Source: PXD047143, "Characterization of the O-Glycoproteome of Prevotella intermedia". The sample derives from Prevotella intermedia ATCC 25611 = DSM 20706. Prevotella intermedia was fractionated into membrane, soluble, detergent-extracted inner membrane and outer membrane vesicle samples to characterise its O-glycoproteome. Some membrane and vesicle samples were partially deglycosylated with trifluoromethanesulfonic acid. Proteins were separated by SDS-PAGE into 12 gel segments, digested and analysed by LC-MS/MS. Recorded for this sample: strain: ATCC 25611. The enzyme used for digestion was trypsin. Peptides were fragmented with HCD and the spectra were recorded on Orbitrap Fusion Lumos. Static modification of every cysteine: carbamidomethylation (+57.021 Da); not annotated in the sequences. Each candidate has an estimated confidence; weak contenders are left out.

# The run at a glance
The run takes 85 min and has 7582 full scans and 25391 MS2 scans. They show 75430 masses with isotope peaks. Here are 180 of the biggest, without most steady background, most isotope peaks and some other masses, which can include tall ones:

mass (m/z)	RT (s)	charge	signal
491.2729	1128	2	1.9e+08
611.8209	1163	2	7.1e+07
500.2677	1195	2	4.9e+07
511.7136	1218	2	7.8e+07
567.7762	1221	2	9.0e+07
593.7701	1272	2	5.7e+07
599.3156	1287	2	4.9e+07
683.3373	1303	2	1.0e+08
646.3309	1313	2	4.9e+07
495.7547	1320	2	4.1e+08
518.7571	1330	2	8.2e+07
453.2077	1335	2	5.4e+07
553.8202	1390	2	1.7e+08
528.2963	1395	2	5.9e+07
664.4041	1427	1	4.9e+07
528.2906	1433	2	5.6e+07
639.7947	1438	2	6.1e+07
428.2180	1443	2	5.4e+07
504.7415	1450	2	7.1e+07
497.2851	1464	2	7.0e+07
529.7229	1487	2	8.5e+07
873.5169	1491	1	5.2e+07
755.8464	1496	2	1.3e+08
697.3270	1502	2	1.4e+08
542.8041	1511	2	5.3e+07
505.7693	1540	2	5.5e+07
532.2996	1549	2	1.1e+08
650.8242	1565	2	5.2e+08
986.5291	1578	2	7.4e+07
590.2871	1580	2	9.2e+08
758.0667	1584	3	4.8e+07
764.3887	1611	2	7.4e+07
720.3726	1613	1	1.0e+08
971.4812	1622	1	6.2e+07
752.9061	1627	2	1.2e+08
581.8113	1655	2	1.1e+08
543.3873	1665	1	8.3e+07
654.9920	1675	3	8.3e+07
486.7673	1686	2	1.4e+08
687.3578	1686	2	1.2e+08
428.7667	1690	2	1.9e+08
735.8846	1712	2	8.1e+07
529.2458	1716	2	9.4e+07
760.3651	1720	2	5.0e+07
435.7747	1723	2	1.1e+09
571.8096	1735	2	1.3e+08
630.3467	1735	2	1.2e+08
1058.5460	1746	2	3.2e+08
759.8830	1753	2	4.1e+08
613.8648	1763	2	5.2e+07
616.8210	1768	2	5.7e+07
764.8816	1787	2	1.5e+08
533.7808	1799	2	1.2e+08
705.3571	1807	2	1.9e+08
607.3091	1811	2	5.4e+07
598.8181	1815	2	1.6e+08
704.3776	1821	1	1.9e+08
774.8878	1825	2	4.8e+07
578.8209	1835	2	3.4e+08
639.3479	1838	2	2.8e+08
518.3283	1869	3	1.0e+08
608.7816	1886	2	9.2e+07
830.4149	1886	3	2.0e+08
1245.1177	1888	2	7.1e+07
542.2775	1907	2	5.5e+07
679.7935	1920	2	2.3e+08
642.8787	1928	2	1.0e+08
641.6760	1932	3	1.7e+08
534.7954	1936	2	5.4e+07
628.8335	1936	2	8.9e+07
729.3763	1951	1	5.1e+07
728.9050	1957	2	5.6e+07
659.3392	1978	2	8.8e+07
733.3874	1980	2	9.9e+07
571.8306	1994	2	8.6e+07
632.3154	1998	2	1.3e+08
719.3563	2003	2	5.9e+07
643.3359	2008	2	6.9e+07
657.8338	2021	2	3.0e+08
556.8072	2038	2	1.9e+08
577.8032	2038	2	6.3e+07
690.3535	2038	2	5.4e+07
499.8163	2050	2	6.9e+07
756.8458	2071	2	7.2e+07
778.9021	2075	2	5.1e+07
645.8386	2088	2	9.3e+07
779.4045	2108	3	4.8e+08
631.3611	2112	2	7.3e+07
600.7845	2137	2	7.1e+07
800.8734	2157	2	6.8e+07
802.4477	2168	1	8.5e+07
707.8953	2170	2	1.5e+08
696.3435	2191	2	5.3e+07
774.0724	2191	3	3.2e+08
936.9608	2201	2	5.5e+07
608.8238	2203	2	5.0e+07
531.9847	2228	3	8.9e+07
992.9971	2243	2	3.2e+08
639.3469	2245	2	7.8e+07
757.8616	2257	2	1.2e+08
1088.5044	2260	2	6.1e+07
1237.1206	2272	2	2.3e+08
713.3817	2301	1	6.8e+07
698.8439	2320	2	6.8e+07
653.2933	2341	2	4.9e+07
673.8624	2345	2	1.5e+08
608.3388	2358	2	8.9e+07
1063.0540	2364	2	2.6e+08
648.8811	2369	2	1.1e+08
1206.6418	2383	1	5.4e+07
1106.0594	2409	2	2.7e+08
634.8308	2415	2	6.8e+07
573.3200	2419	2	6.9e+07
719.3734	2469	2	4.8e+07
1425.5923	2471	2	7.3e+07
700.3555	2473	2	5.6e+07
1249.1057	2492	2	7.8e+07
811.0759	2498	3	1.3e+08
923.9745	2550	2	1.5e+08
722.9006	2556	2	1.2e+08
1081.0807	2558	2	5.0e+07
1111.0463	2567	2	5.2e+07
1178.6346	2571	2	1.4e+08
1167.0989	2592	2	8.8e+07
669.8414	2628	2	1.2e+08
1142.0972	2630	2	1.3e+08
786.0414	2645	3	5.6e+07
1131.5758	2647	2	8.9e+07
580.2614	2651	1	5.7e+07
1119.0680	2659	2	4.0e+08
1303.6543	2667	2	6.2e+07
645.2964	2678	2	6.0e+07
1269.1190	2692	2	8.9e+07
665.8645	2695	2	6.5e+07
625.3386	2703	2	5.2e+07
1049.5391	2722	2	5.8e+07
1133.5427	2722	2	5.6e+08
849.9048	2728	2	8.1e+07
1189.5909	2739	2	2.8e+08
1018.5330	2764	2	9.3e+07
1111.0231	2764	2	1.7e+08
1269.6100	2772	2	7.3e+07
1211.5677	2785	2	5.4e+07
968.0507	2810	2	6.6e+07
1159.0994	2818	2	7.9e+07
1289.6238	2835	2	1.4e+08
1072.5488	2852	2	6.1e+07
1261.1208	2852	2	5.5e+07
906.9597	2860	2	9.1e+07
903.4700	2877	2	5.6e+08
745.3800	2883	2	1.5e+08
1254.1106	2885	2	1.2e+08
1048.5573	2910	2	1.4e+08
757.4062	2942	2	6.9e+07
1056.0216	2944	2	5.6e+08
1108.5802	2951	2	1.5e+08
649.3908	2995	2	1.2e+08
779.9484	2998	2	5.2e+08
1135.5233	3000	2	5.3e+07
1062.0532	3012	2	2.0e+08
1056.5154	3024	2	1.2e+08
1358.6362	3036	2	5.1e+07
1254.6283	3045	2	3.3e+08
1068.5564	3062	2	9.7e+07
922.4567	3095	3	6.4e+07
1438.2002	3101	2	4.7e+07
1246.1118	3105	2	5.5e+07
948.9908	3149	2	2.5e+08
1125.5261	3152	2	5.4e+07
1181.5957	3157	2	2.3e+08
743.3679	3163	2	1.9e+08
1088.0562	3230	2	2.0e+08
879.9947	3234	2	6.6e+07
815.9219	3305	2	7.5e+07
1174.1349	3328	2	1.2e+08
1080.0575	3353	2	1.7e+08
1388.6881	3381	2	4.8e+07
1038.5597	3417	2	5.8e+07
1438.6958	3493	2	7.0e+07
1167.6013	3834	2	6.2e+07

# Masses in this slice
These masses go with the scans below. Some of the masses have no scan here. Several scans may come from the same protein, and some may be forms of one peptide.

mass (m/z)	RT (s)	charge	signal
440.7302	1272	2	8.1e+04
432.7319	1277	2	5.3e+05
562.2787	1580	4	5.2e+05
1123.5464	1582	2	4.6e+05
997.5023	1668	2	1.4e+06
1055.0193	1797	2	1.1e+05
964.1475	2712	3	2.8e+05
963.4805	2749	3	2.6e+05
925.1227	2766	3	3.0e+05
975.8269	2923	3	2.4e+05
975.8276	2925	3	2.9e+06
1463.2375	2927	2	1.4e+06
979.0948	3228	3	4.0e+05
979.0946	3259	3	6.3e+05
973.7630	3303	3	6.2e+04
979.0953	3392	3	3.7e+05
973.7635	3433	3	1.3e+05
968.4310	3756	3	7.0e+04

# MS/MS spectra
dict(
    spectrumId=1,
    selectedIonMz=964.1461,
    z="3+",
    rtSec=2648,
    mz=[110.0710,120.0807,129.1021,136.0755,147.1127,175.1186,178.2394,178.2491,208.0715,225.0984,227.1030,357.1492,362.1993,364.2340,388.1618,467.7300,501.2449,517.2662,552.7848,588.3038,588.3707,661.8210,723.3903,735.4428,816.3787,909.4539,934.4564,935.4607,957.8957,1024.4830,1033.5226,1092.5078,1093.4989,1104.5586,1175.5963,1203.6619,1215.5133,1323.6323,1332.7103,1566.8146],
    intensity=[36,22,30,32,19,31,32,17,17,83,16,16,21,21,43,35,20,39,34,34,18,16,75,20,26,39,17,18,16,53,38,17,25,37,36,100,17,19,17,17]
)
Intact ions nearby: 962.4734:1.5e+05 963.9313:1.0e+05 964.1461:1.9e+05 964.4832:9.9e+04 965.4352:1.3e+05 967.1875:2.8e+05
Suggested sequence: LIHHN[Deamidated]GFNVAAM[Oxidation]SFEPEEIFAEIKK selected as M+2, favoured; else LIHHNGFN[Deamidated]VAAM[Oxidation]SFEPEEIFAEIKK selected as M+2, outside chance
Protein: L-threonine 3-dehydrogenase (PI172_0022, A0AAD1BG63)
Assignments (best match):
mz,ion
110.0710,immonium H
120.0807,immonium F
129.1021,y1-H2O
147.1127,y1
227.1030,int(EP)
364.2340,b3
467.7300,b8^2
517.2662,b9^2
552.7848,b10^2
588.3038,b11^2
588.3707,y5
661.8210,b12^2
735.4428,y6
934.4564,b8
935.4607,b8+i
1033.5226,b9
1104.5586,b10
1175.5963,b11
1203.6619,y10
1332.7103,y11
1566.8146,y13

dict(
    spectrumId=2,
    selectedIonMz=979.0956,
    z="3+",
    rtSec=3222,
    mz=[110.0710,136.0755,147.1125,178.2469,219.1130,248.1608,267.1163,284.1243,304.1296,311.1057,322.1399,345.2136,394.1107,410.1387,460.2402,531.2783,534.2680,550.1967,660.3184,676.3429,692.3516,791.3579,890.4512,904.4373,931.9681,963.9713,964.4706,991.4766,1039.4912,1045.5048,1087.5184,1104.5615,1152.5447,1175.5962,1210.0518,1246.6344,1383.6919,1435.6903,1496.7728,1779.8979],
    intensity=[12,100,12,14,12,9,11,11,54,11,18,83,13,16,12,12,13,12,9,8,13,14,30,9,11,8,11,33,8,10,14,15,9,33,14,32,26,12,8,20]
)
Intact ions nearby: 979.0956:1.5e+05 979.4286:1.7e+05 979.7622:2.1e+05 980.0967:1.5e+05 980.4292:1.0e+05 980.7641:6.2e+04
Suggested sequence: GTYMDM[Oxidation]MYM[Oxidation]PDALHAAISLMEADPTK, uncertain; else GTYMDMM[Oxidation]YM[Oxidation]PDALHAAISLMEADPTK, uncertain
Protein: L-threonine 3-dehydrogenase (PI172_0022, A0AAD1BG63)
Assignments (best match):
mz,ion
110.0710,immonium H
136.0755,immonium Y
147.1125,y1
248.1608,y2
284.1243,int(PDA)
304.1296,b3-H2O
311.1057,int(YM[Oxidation])
322.1399,b3
345.2136,y3
394.1107,int(MDM[Oxidation])
410.1387,int(YMD)
460.2402,y4
531.2783,y5
534.2680,int(PDALH)
550.1967,b5-H2O
660.3184,y6
692.3516,y13^2
791.3579,y7
890.4512,y17^2
904.4373,y8
931.9681,y18-CH4SO^2
963.9713,y18^2
964.4706,y18^2+i
991.4766,y9
1045.5048,y19^2
1104.5615,y10
1175.5962,y11
1246.6344,y12
1383.6919,y13
1496.7728,y14
1779.8979,y17

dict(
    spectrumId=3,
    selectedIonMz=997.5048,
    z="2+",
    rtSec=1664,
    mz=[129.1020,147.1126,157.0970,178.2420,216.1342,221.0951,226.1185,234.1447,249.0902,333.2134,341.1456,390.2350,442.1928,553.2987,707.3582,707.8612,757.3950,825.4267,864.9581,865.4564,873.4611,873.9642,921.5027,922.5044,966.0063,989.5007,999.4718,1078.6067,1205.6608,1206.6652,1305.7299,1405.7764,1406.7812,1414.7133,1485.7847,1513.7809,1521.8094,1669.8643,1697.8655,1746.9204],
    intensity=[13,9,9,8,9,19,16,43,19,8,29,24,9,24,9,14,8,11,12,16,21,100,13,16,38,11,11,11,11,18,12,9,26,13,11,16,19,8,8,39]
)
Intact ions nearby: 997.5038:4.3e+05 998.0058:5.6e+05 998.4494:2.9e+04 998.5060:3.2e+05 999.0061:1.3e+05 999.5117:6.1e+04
Suggested sequence: M[Oxidation]TPQDTVQRPGTIYGVSK, secure
Protein: L-threonine 3-dehydrogenase (PI172_0022, A0AAD1BG63)
Assignments:
mz,ion
129.1020,y1-H2O
147.1126,y1
216.1342,y2-H2O
221.0951,a2
234.1447,y2
249.0902,b2
333.2134,y3
341.1456,int(PQD)
390.2350,y4
442.1928,int(TPQD)
553.2987,y5
873.4611,y16^2
921.5027,y9
1205.6608,y11
1405.7764,y13

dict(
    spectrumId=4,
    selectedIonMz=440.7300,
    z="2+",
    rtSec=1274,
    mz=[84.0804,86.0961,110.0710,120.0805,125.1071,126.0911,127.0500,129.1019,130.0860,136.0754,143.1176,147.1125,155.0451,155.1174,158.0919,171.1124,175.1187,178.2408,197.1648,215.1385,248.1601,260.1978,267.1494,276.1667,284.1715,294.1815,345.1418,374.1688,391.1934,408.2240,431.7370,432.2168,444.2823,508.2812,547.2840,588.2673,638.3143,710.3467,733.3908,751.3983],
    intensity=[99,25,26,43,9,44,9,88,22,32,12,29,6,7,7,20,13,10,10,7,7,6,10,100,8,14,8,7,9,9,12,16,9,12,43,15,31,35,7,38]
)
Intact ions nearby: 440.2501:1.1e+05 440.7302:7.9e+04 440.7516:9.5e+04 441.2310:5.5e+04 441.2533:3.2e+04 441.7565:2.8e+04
Suggested sequence: [Acetyl]-KYGVDTR, probable
Protein: L-threonine 3-dehydrogenase (PI172_0022, A0AAD1BG63)
Assignments:
mz,ion
84.0804,immonium K-NH3
136.0754,immonium Y
143.1176,a1
158.0919,y1-NH3
171.1124,b1
175.1187,y1
276.1667,y2
374.1688,b3-NH3
391.1934,b3
432.2168,parent-NH3^2
547.2840,y5
588.2673,b5-NH3
710.3467,y6

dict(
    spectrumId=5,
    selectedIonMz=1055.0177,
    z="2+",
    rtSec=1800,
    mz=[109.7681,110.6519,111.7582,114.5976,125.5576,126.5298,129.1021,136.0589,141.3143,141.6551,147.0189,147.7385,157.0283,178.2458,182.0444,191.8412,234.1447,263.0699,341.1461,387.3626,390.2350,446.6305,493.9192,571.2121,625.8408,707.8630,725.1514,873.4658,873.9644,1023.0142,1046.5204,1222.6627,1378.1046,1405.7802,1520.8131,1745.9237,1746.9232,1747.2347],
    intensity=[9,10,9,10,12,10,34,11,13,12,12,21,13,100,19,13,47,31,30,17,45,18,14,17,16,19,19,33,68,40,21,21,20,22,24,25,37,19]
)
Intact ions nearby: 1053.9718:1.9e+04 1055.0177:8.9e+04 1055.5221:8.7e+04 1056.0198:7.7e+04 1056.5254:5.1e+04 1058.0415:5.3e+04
Relative to scan 3, this peptide measures about 115.03 Da heavier. The peaks in common include that scan's y2, y4, y13 and y16^2.
Suggested sequence: DM[Oxidation]TPQDTVQRPGTIYGVSK, probable
Protein: L-threonine 3-dehydrogenase (PI172_0022, A0AAD1BG63)
Assignments:
mz,ion
129.1021,y1-H2O
234.1447,y2
263.0699,b2
341.1461,int(PQD)
390.2350,y4
873.4658,y16^2
873.9644,y16^2+i
1023.0142,parent-CH4SO^2
1405.7802,y13
1520.8131,y14
1745.9237,y16
1746.9232,y16+i

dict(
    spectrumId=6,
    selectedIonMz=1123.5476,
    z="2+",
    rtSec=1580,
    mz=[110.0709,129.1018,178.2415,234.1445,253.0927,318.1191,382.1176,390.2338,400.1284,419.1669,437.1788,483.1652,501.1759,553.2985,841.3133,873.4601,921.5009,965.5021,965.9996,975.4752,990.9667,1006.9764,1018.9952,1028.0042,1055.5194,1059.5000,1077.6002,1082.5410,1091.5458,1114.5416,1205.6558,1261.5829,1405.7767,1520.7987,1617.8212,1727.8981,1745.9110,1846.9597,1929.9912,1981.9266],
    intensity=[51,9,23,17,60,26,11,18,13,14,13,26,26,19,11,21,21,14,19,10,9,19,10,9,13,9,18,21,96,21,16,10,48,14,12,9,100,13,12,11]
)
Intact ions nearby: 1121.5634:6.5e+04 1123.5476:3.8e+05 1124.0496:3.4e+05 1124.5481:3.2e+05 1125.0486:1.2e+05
Against scan 5, the neutral mass is about 137.06 Da heavier. The peaks in common include that scan's y2, y4, y13, y14, y16 and y16^2. Moved by the same mass: scan 5's b2 to 400.1284 (b3 here).
Suggested sequence: HDM[Oxidation]TPQDTVQRPGTIYGVSK, secure
Protein: L-threonine 3-dehydrogenase (PI172_0022, A0AAD1BG63)
Assignments:
mz,ion
110.0709,immonium H
129.1018,y1-H2O
234.1445,y2
253.0927,b2
382.1176,b3-H2O
390.2338,y4
400.1284,b3
437.1788,b4-CH4SO
483.1652,b4-H2O
501.1759,b4
553.2985,y5
841.3133,b7
873.4601,y16^2
921.5009,y9
1006.9764,b18^2
1077.6002,y10
1091.5458,parent-CH4SO^2
1114.5416,parent-H2O^2
1205.6558,y11
1261.5829,b11-CH4SO
1405.7767,y13
1520.7987,y14
1727.8981,y16-H2O
1745.9110,y16
1846.9597,y17
1929.9912,y18-CH4SO

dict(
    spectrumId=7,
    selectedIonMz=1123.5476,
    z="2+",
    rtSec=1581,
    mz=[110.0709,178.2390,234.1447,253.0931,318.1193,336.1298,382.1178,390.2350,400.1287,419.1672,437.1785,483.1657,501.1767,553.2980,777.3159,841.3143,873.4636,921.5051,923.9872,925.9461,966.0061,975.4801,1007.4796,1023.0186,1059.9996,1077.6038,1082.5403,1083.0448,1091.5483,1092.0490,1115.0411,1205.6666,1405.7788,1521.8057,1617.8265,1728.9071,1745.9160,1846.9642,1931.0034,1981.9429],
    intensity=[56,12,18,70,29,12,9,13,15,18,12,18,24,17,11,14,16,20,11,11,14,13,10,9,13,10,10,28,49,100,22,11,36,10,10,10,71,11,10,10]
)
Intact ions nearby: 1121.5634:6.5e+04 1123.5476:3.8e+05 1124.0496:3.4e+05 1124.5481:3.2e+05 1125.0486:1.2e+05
The same precursor as scan 6 and at about the same time. Shared peaks include scan 6's y5, y9, y10, y11, y13, y16, y16^2 and y17.
Suggested sequence: HDM[Oxidation]TPQDTVQRPGTIYGVSK, secure
Protein: L-threonine 3-dehydrogenase (PI172_0022, A0AAD1BG63)
Assignments:
mz,ion
110.0709,immonium H
234.1447,y2
253.0931,b2
336.1298,b3-CH4SO
382.1178,b3-H2O
390.2350,y4
400.1287,b3
437.1785,b4-CH4SO
483.1657,b4-H2O
501.1767,b4
553.2980,y5
777.3159,b7-CH4SO
841.3143,b7
873.4636,y16^2
921.5051,y9
923.9872,y17^2
1077.6038,y10
1091.5483,parent-CH4SO^2
1092.0490,parent-CH4SO^2+i
1115.0411,parent-NH3^2
1205.6666,y11
1405.7788,y13
1745.9160,y16
1846.9642,y17

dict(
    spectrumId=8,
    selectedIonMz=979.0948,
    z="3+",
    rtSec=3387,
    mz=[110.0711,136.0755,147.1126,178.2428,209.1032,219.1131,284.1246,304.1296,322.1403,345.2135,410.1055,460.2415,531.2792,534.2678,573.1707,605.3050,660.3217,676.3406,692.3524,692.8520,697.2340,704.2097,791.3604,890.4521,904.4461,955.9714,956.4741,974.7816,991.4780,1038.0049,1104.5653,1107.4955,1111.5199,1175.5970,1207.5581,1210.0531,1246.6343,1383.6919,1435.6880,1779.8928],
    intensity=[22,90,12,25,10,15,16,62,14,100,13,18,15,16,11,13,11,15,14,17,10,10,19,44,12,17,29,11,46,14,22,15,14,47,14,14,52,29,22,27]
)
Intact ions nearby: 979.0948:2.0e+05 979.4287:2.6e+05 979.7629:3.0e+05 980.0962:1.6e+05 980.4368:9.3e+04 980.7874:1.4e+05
Suggested sequence: GTYMDM[Oxidation]M[Oxidation]YMPDALHAAISLMEADPTK, uncertain; else GTYM[Oxidation]DMM[Oxidation]YMPDALHAAISLMEADPTK, outside chance; else GTYMDM[Oxidation]MYM[Oxidation]PDALHAAISLMEADPTK, outside chance
Protein: L-threonine 3-dehydrogenase (PI172_0022, A0AAD1BG63)
Assignments (best match):
mz,ion
110.0711,immonium H
136.0755,immonium Y
147.1126,y1
209.1032,int(HA)
284.1246,int(PDA)
304.1296,b3-H2O
322.1403,b3
345.2135,y3
410.1055,int(DM[Oxidation]M[Oxidation])
460.2415,y4
531.2792,y5
534.2678,int(PDALH)
573.1707,int(DM[Oxidation]M[Oxidation]Y)
605.3050,int(PDALHA)
660.3217,y6
692.3524,y13^2
692.8520,y13^2+i
697.2340,b6-H2O
791.3604,y7
890.4521,y17^2
904.4461,y8
955.9714,y18^2
956.4741,y18^2+i
991.4780,y9
1104.5653,y10
1175.5970,y11
1246.6343,y12
1383.6919,y13
1779.8928,y17

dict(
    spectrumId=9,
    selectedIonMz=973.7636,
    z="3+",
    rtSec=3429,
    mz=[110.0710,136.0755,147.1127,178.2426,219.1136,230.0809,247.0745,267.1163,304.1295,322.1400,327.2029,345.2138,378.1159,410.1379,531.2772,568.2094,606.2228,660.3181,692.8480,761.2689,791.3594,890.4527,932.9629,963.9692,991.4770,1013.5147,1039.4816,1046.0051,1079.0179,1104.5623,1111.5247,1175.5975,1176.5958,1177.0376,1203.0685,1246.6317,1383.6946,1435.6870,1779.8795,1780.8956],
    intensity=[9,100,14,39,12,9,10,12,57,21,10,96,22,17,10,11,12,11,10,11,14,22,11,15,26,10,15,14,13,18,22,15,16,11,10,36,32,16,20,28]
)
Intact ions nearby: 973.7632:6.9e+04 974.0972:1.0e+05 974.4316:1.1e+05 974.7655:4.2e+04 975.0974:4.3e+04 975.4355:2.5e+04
Suggested sequence: GTYMDMMYM[Oxidation]PDALHAAISLMEADPTK, probable; else GTYMDMM[Oxidation]YMPDALHAAISLMEADPTK, outside chance; else GTYMDM[Oxidation]MYMPDALHAAISLMEADPTK, outside chance
Protein: L-threonine 3-dehydrogenase (PI172_0022, A0AAD1BG63)
Assignments (best match):
mz,ion
110.0710,immonium H
136.0755,immonium Y
147.1127,y1
247.0745,int(MD)
304.1295,b3-H2O
322.1400,b3
327.2029,y3-H2O
345.2138,y3
378.1159,int(MDM)
410.1379,int(YMD)
531.2772,y5
568.2094,b5
660.3181,y6
791.3594,y7
890.4527,y17^2
963.9692,y18^2
991.4770,y9
1104.5623,y10
1175.5975,y11
1176.5958,y11+i
1246.6317,y12
1383.6946,y13

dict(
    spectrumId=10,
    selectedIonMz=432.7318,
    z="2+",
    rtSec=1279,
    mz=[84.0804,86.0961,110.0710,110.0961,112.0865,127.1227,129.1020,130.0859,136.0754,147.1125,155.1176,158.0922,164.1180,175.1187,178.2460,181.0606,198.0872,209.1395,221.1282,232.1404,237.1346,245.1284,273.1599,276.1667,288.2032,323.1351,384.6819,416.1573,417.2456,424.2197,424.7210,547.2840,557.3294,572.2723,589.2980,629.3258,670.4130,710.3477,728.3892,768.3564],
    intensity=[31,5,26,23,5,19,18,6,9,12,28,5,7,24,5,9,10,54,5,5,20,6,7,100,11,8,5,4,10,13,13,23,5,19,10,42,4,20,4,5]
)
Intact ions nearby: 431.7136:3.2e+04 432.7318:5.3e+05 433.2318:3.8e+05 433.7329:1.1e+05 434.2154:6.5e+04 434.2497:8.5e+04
Relative to scan 4, the neutral mass is about 16.00 Da lighter. Shared peaks include scan 4's y1, y2, y5 and y6. Shifted by that mass: scan 4's b1 to 155.1176.
Suggested sequence: [Delta:H(2)C(2)]-KYGVDTR, probable
Protein: L-threonine 3-dehydrogenase (PI172_0022, A0AAD1BG63)
Assignments:
mz,ion
84.0804,immonium K-NH3
112.0865,immonium R-NH3
127.1227,a1
136.0754,immonium Y
155.1176,b1
158.0922,y1-NH3
175.1187,y1
276.1667,y2
424.2197,parent-NH3^2
424.7210,parent-NH3^2+i
547.2840,y5
572.2723,b5-NH3
589.2980,b5
710.3477,y6

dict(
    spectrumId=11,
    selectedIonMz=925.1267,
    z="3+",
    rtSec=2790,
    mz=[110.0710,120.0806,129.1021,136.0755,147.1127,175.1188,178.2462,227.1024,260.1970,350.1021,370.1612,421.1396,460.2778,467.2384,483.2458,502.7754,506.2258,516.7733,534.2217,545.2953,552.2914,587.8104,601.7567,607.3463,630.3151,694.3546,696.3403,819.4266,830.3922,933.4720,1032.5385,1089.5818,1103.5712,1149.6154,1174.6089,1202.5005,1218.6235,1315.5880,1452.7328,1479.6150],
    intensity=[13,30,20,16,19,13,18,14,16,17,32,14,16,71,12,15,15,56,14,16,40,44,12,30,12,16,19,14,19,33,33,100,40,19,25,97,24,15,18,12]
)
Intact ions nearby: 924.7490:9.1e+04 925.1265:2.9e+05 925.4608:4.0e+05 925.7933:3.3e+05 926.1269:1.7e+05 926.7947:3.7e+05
Suggested sequence: LIHHNGFNVAAM[Oxidation]SFEPEE[Methyl]IFAEIK, uncertain; else LIHHNGFNVAAM[Oxidation]SFEPE[Methyl]EIFAEIK, uncertain
Protein: L-threonine 3-dehydrogenase (PI172_0022, A0AAD1BG63)
Assignments (best match):
mz,ion
110.0710,immonium H
120.0806,immonium F
129.1021,y1-H2O
147.1127,y1
227.1024,int(EP)
260.1970,y2
370.1612,int(PEE[Methyl])
460.2778,y4
467.2384,b8^2
483.2458,int(PEE[Methyl]I)
516.7733,b9^2
545.2953,y9^2
552.2914,b10^2
587.8104,b11^2
607.3463,y5
630.3151,int(PEE[Methyl]IF)
819.4266,b7
933.4720,b8
1032.5385,b9
1089.5818,y9
1103.5712,b10
1174.6089,b11
1218.6235,y10
1452.7328,y12

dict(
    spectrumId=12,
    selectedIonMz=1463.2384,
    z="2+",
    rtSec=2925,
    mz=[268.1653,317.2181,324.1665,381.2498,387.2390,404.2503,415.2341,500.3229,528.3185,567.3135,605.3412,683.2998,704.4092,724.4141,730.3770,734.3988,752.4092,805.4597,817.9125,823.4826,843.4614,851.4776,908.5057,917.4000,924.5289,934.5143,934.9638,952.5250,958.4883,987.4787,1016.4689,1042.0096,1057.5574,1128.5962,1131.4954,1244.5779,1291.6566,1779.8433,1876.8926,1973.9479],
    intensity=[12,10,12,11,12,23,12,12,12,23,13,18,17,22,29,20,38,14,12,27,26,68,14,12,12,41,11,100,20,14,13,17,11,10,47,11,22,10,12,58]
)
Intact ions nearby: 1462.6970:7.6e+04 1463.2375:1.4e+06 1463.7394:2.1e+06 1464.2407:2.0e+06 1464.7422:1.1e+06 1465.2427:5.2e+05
Suggested sequence: FPGIISHVTPPGGGTTDYAVDIYYSAVK, secure
Protein: L-threonine 3-dehydrogenase (PI172_0022, A0AAD1BG63)
Assignments:
mz,ion
268.1653,int(PGI)
317.2181,y3
324.1665,int(SHV)
381.2498,int(PGII)
387.2390,a4
404.2503,y4
415.2341,b4
500.3229,a5
528.3185,b5
567.3135,y5
605.3412,int(PGIISH)
724.4141,a7
730.3770,y6
734.3988,b7-H2O
752.4092,b7
817.9125,b17^2
823.4826,a8
843.4614,y7
851.4776,b8
924.5289,a9
934.5143,b9-H2O
934.9638,b19^2
952.5250,b9
958.4883,y8
987.4787,y19^2
1042.0096,b21^2
1057.5574,y9
1128.5962,y10
1291.6566,y11
1779.8433,y17
1876.8926,y18
1973.9479,y19

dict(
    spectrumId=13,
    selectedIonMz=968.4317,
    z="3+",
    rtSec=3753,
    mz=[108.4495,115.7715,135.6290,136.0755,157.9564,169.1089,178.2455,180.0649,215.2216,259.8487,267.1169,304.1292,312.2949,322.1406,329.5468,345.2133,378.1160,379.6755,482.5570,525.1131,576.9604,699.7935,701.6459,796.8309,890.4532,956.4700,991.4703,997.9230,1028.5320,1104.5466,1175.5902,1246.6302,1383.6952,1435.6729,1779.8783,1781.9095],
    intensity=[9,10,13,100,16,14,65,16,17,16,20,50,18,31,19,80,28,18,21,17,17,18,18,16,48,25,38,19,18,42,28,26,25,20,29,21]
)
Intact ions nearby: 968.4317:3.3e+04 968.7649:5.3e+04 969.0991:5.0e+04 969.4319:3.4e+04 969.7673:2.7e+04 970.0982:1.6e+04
Relative to scan 9, the neutral mass is about 16.00 Da lighter. Recurring here: scan 9's b3, y3, y9, y10, y11, y12, y13 and y17^2.
Suggested sequence: GTYMDMMYMPDALHAAISLMEADPTK, probable
Protein: L-threonine 3-dehydrogenase (PI172_0022, A0AAD1BG63)
Assignments:
mz,ion
136.0755,immonium Y
304.1292,b3-H2O
322.1406,b3
345.2133,y3
378.1160,int(MDM)
890.4532,y17^2
991.4703,y9
1104.5466,y10
1175.5902,y11
1246.6302,y12
1383.6952,y13
1779.8783,y17

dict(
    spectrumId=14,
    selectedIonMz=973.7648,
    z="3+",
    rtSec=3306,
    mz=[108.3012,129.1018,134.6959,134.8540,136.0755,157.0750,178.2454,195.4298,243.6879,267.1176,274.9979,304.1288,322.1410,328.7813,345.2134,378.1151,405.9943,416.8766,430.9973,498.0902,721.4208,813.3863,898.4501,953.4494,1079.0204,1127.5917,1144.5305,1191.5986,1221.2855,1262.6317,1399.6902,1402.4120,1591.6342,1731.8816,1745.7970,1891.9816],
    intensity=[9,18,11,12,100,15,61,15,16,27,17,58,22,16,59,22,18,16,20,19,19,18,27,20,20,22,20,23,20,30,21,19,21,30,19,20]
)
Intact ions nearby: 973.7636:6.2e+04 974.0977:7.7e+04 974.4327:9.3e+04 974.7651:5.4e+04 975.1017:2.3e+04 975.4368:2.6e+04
Against scan 13, the neutral mass is about 16.00 Da heavier. Shared peaks include that scan's b3 and y3. Moved by the same mass, divided by the ion's charge: that scan's y11 to 1191.5986, y12 to 1262.6317, y13 to 1399.6902, y17^2 to 898.4501.
Suggested sequence: GTYMDMMYMPDALHAAISLM[Oxidation]EADPTK, uncertain
Protein: L-threonine 3-dehydrogenase (PI172_0022, A0AAD1BG63), if the peptide is right
Assignments:
mz,ion
129.1018,y1-H2O
136.0755,immonium Y
304.1288,b3-H2O
322.1410,b3
345.2134,y3
378.1151,int(MDM)
898.4501,y17^2
1127.5917,y11-CH4SO
1191.5986,y11
1262.6317,y12
1399.6902,y13

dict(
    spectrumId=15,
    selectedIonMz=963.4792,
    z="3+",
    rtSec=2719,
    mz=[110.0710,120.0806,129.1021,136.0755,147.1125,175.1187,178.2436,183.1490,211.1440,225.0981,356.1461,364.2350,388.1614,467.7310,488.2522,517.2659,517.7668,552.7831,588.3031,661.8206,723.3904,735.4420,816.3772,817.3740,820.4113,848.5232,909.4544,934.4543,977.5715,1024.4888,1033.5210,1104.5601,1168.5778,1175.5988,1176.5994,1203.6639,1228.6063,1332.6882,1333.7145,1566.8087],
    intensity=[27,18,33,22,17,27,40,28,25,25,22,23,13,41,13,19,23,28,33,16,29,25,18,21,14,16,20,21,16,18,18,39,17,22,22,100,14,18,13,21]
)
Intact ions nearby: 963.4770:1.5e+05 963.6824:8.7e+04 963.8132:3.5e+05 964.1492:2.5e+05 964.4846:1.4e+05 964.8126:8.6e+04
Suggested sequence: LIHHN[Deamidated]GFNVAAM[Oxidation]SFEPEEIFAEIKK, probable; else LIHHNGFN[Deamidated]VAAM[Oxidation]SFEPEEIFAEIKK, outside chance
Protein: L-threonine 3-dehydrogenase (PI172_0022, A0AAD1BG63)
Assignments (best match):
mz,ion
110.0710,immonium H
120.0806,immonium F
129.1021,y1-H2O
147.1125,y1
356.1461,int(EPE)
364.2350,b3
467.7310,b8^2
517.2659,b9^2
517.7668,b9^2+i
552.7831,b10^2
588.3031,b11^2
661.8206,b12^2
735.4420,y6
820.4113,b7
848.5232,y7
934.4543,b8
977.5715,y8
1033.5210,b9
1104.5601,b10
1175.5988,b11
1176.5994,b11+i
1203.6639,y10
1566.8087,y13

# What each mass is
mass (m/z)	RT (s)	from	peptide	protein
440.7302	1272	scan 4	[Acetyl]-KYGVDTR	L-threonine 3-dehydrogenase (A0AAD1BG63)
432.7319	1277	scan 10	[Delta:H(2)C(2)]-KYGVDTR	L-threonine 3-dehydrogenase (A0AAD1BG63)
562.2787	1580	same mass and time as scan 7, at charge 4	HDM[Oxidation]TPQDTVQRPGTIYGVSK	L-threonine 3-dehydrogenase (A0AAD1BG63)
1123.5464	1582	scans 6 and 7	HDM[Oxidation]TPQDTVQRPGTIYGVSK	L-threonine 3-dehydrogenase (A0AAD1BG63)
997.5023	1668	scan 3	M[Oxidation]TPQDTVQRPGTIYGVSK	L-threonine 3-dehydrogenase (A0AAD1BG63)
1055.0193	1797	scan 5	DM[Oxidation]TPQDTVQRPGTIYGVSK	L-threonine 3-dehydrogenase (A0AAD1BG63)
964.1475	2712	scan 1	LIHHN[Deamidated]GFNVAAM[Oxidation]SFEPEEIFAEIKK selected as M+2 (uncertain)	L-threonine 3-dehydrogenase (A0AAD1BG63)
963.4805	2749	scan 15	LIHHN[Deamidated]GFNVAAM[Oxidation]SFEPEEIFAEIKK (site uncertain)	L-threonine 3-dehydrogenase (A0AAD1BG63)
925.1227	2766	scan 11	LIHHNGFNVAAM[Oxidation]SFEPEE[Methyl]IFAEIK (site uncertain)	L-threonine 3-dehydrogenase (A0AAD1BG63)
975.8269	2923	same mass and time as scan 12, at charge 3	FPGIISHVTPPGGGTTDYAVDIYYSAVK	L-threonine 3-dehydrogenase (A0AAD1BG63)
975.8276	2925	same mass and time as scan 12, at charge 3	FPGIISHVTPPGGGTTDYAVDIYYSAVK	L-threonine 3-dehydrogenase (A0AAD1BG63)
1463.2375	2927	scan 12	FPGIISHVTPPGGGTTDYAVDIYYSAVK	L-threonine 3-dehydrogenase (A0AAD1BG63)
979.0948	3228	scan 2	GTYMDM[Oxidation]MYM[Oxidation]PDALHAAISLMEADPTK (site uncertain)	L-threonine 3-dehydrogenase (A0AAD1BG63)
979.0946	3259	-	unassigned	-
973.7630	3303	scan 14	GTYMDMMYMPDALHAAISLM[Oxidation]EADPTK (uncertain)	L-threonine 3-dehydrogenase (A0AAD1BG63), if the peptide is right
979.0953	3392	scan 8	GTYMDM[Oxidation]M[Oxidation]YMPDALHAAISLMEADPTK (site uncertain)	L-threonine 3-dehydrogenase (A0AAD1BG63)
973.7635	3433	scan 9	GTYMDMMYM[Oxidation]PDALHAAISLMEADPTK (site uncertain)	L-threonine 3-dehydrogenase (A0AAD1BG63)
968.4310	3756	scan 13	GTYMDMMYMPDALHAAISLMEADPTK	L-threonine 3-dehydrogenase (A0AAD1BG63)

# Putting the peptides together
- Scans 1, 2, 3, 4, 5, 6, 7, 8, 9, 10, 11, 12, 13 and 15: 8 peptides of L-threonine 3-dehydrogenase (PI172_0022, A0AAD1BG63). These scans cover residues 140-159, 172-178, 182-209 and 220-270 of its 329 residues. Scan 14 may belong here too.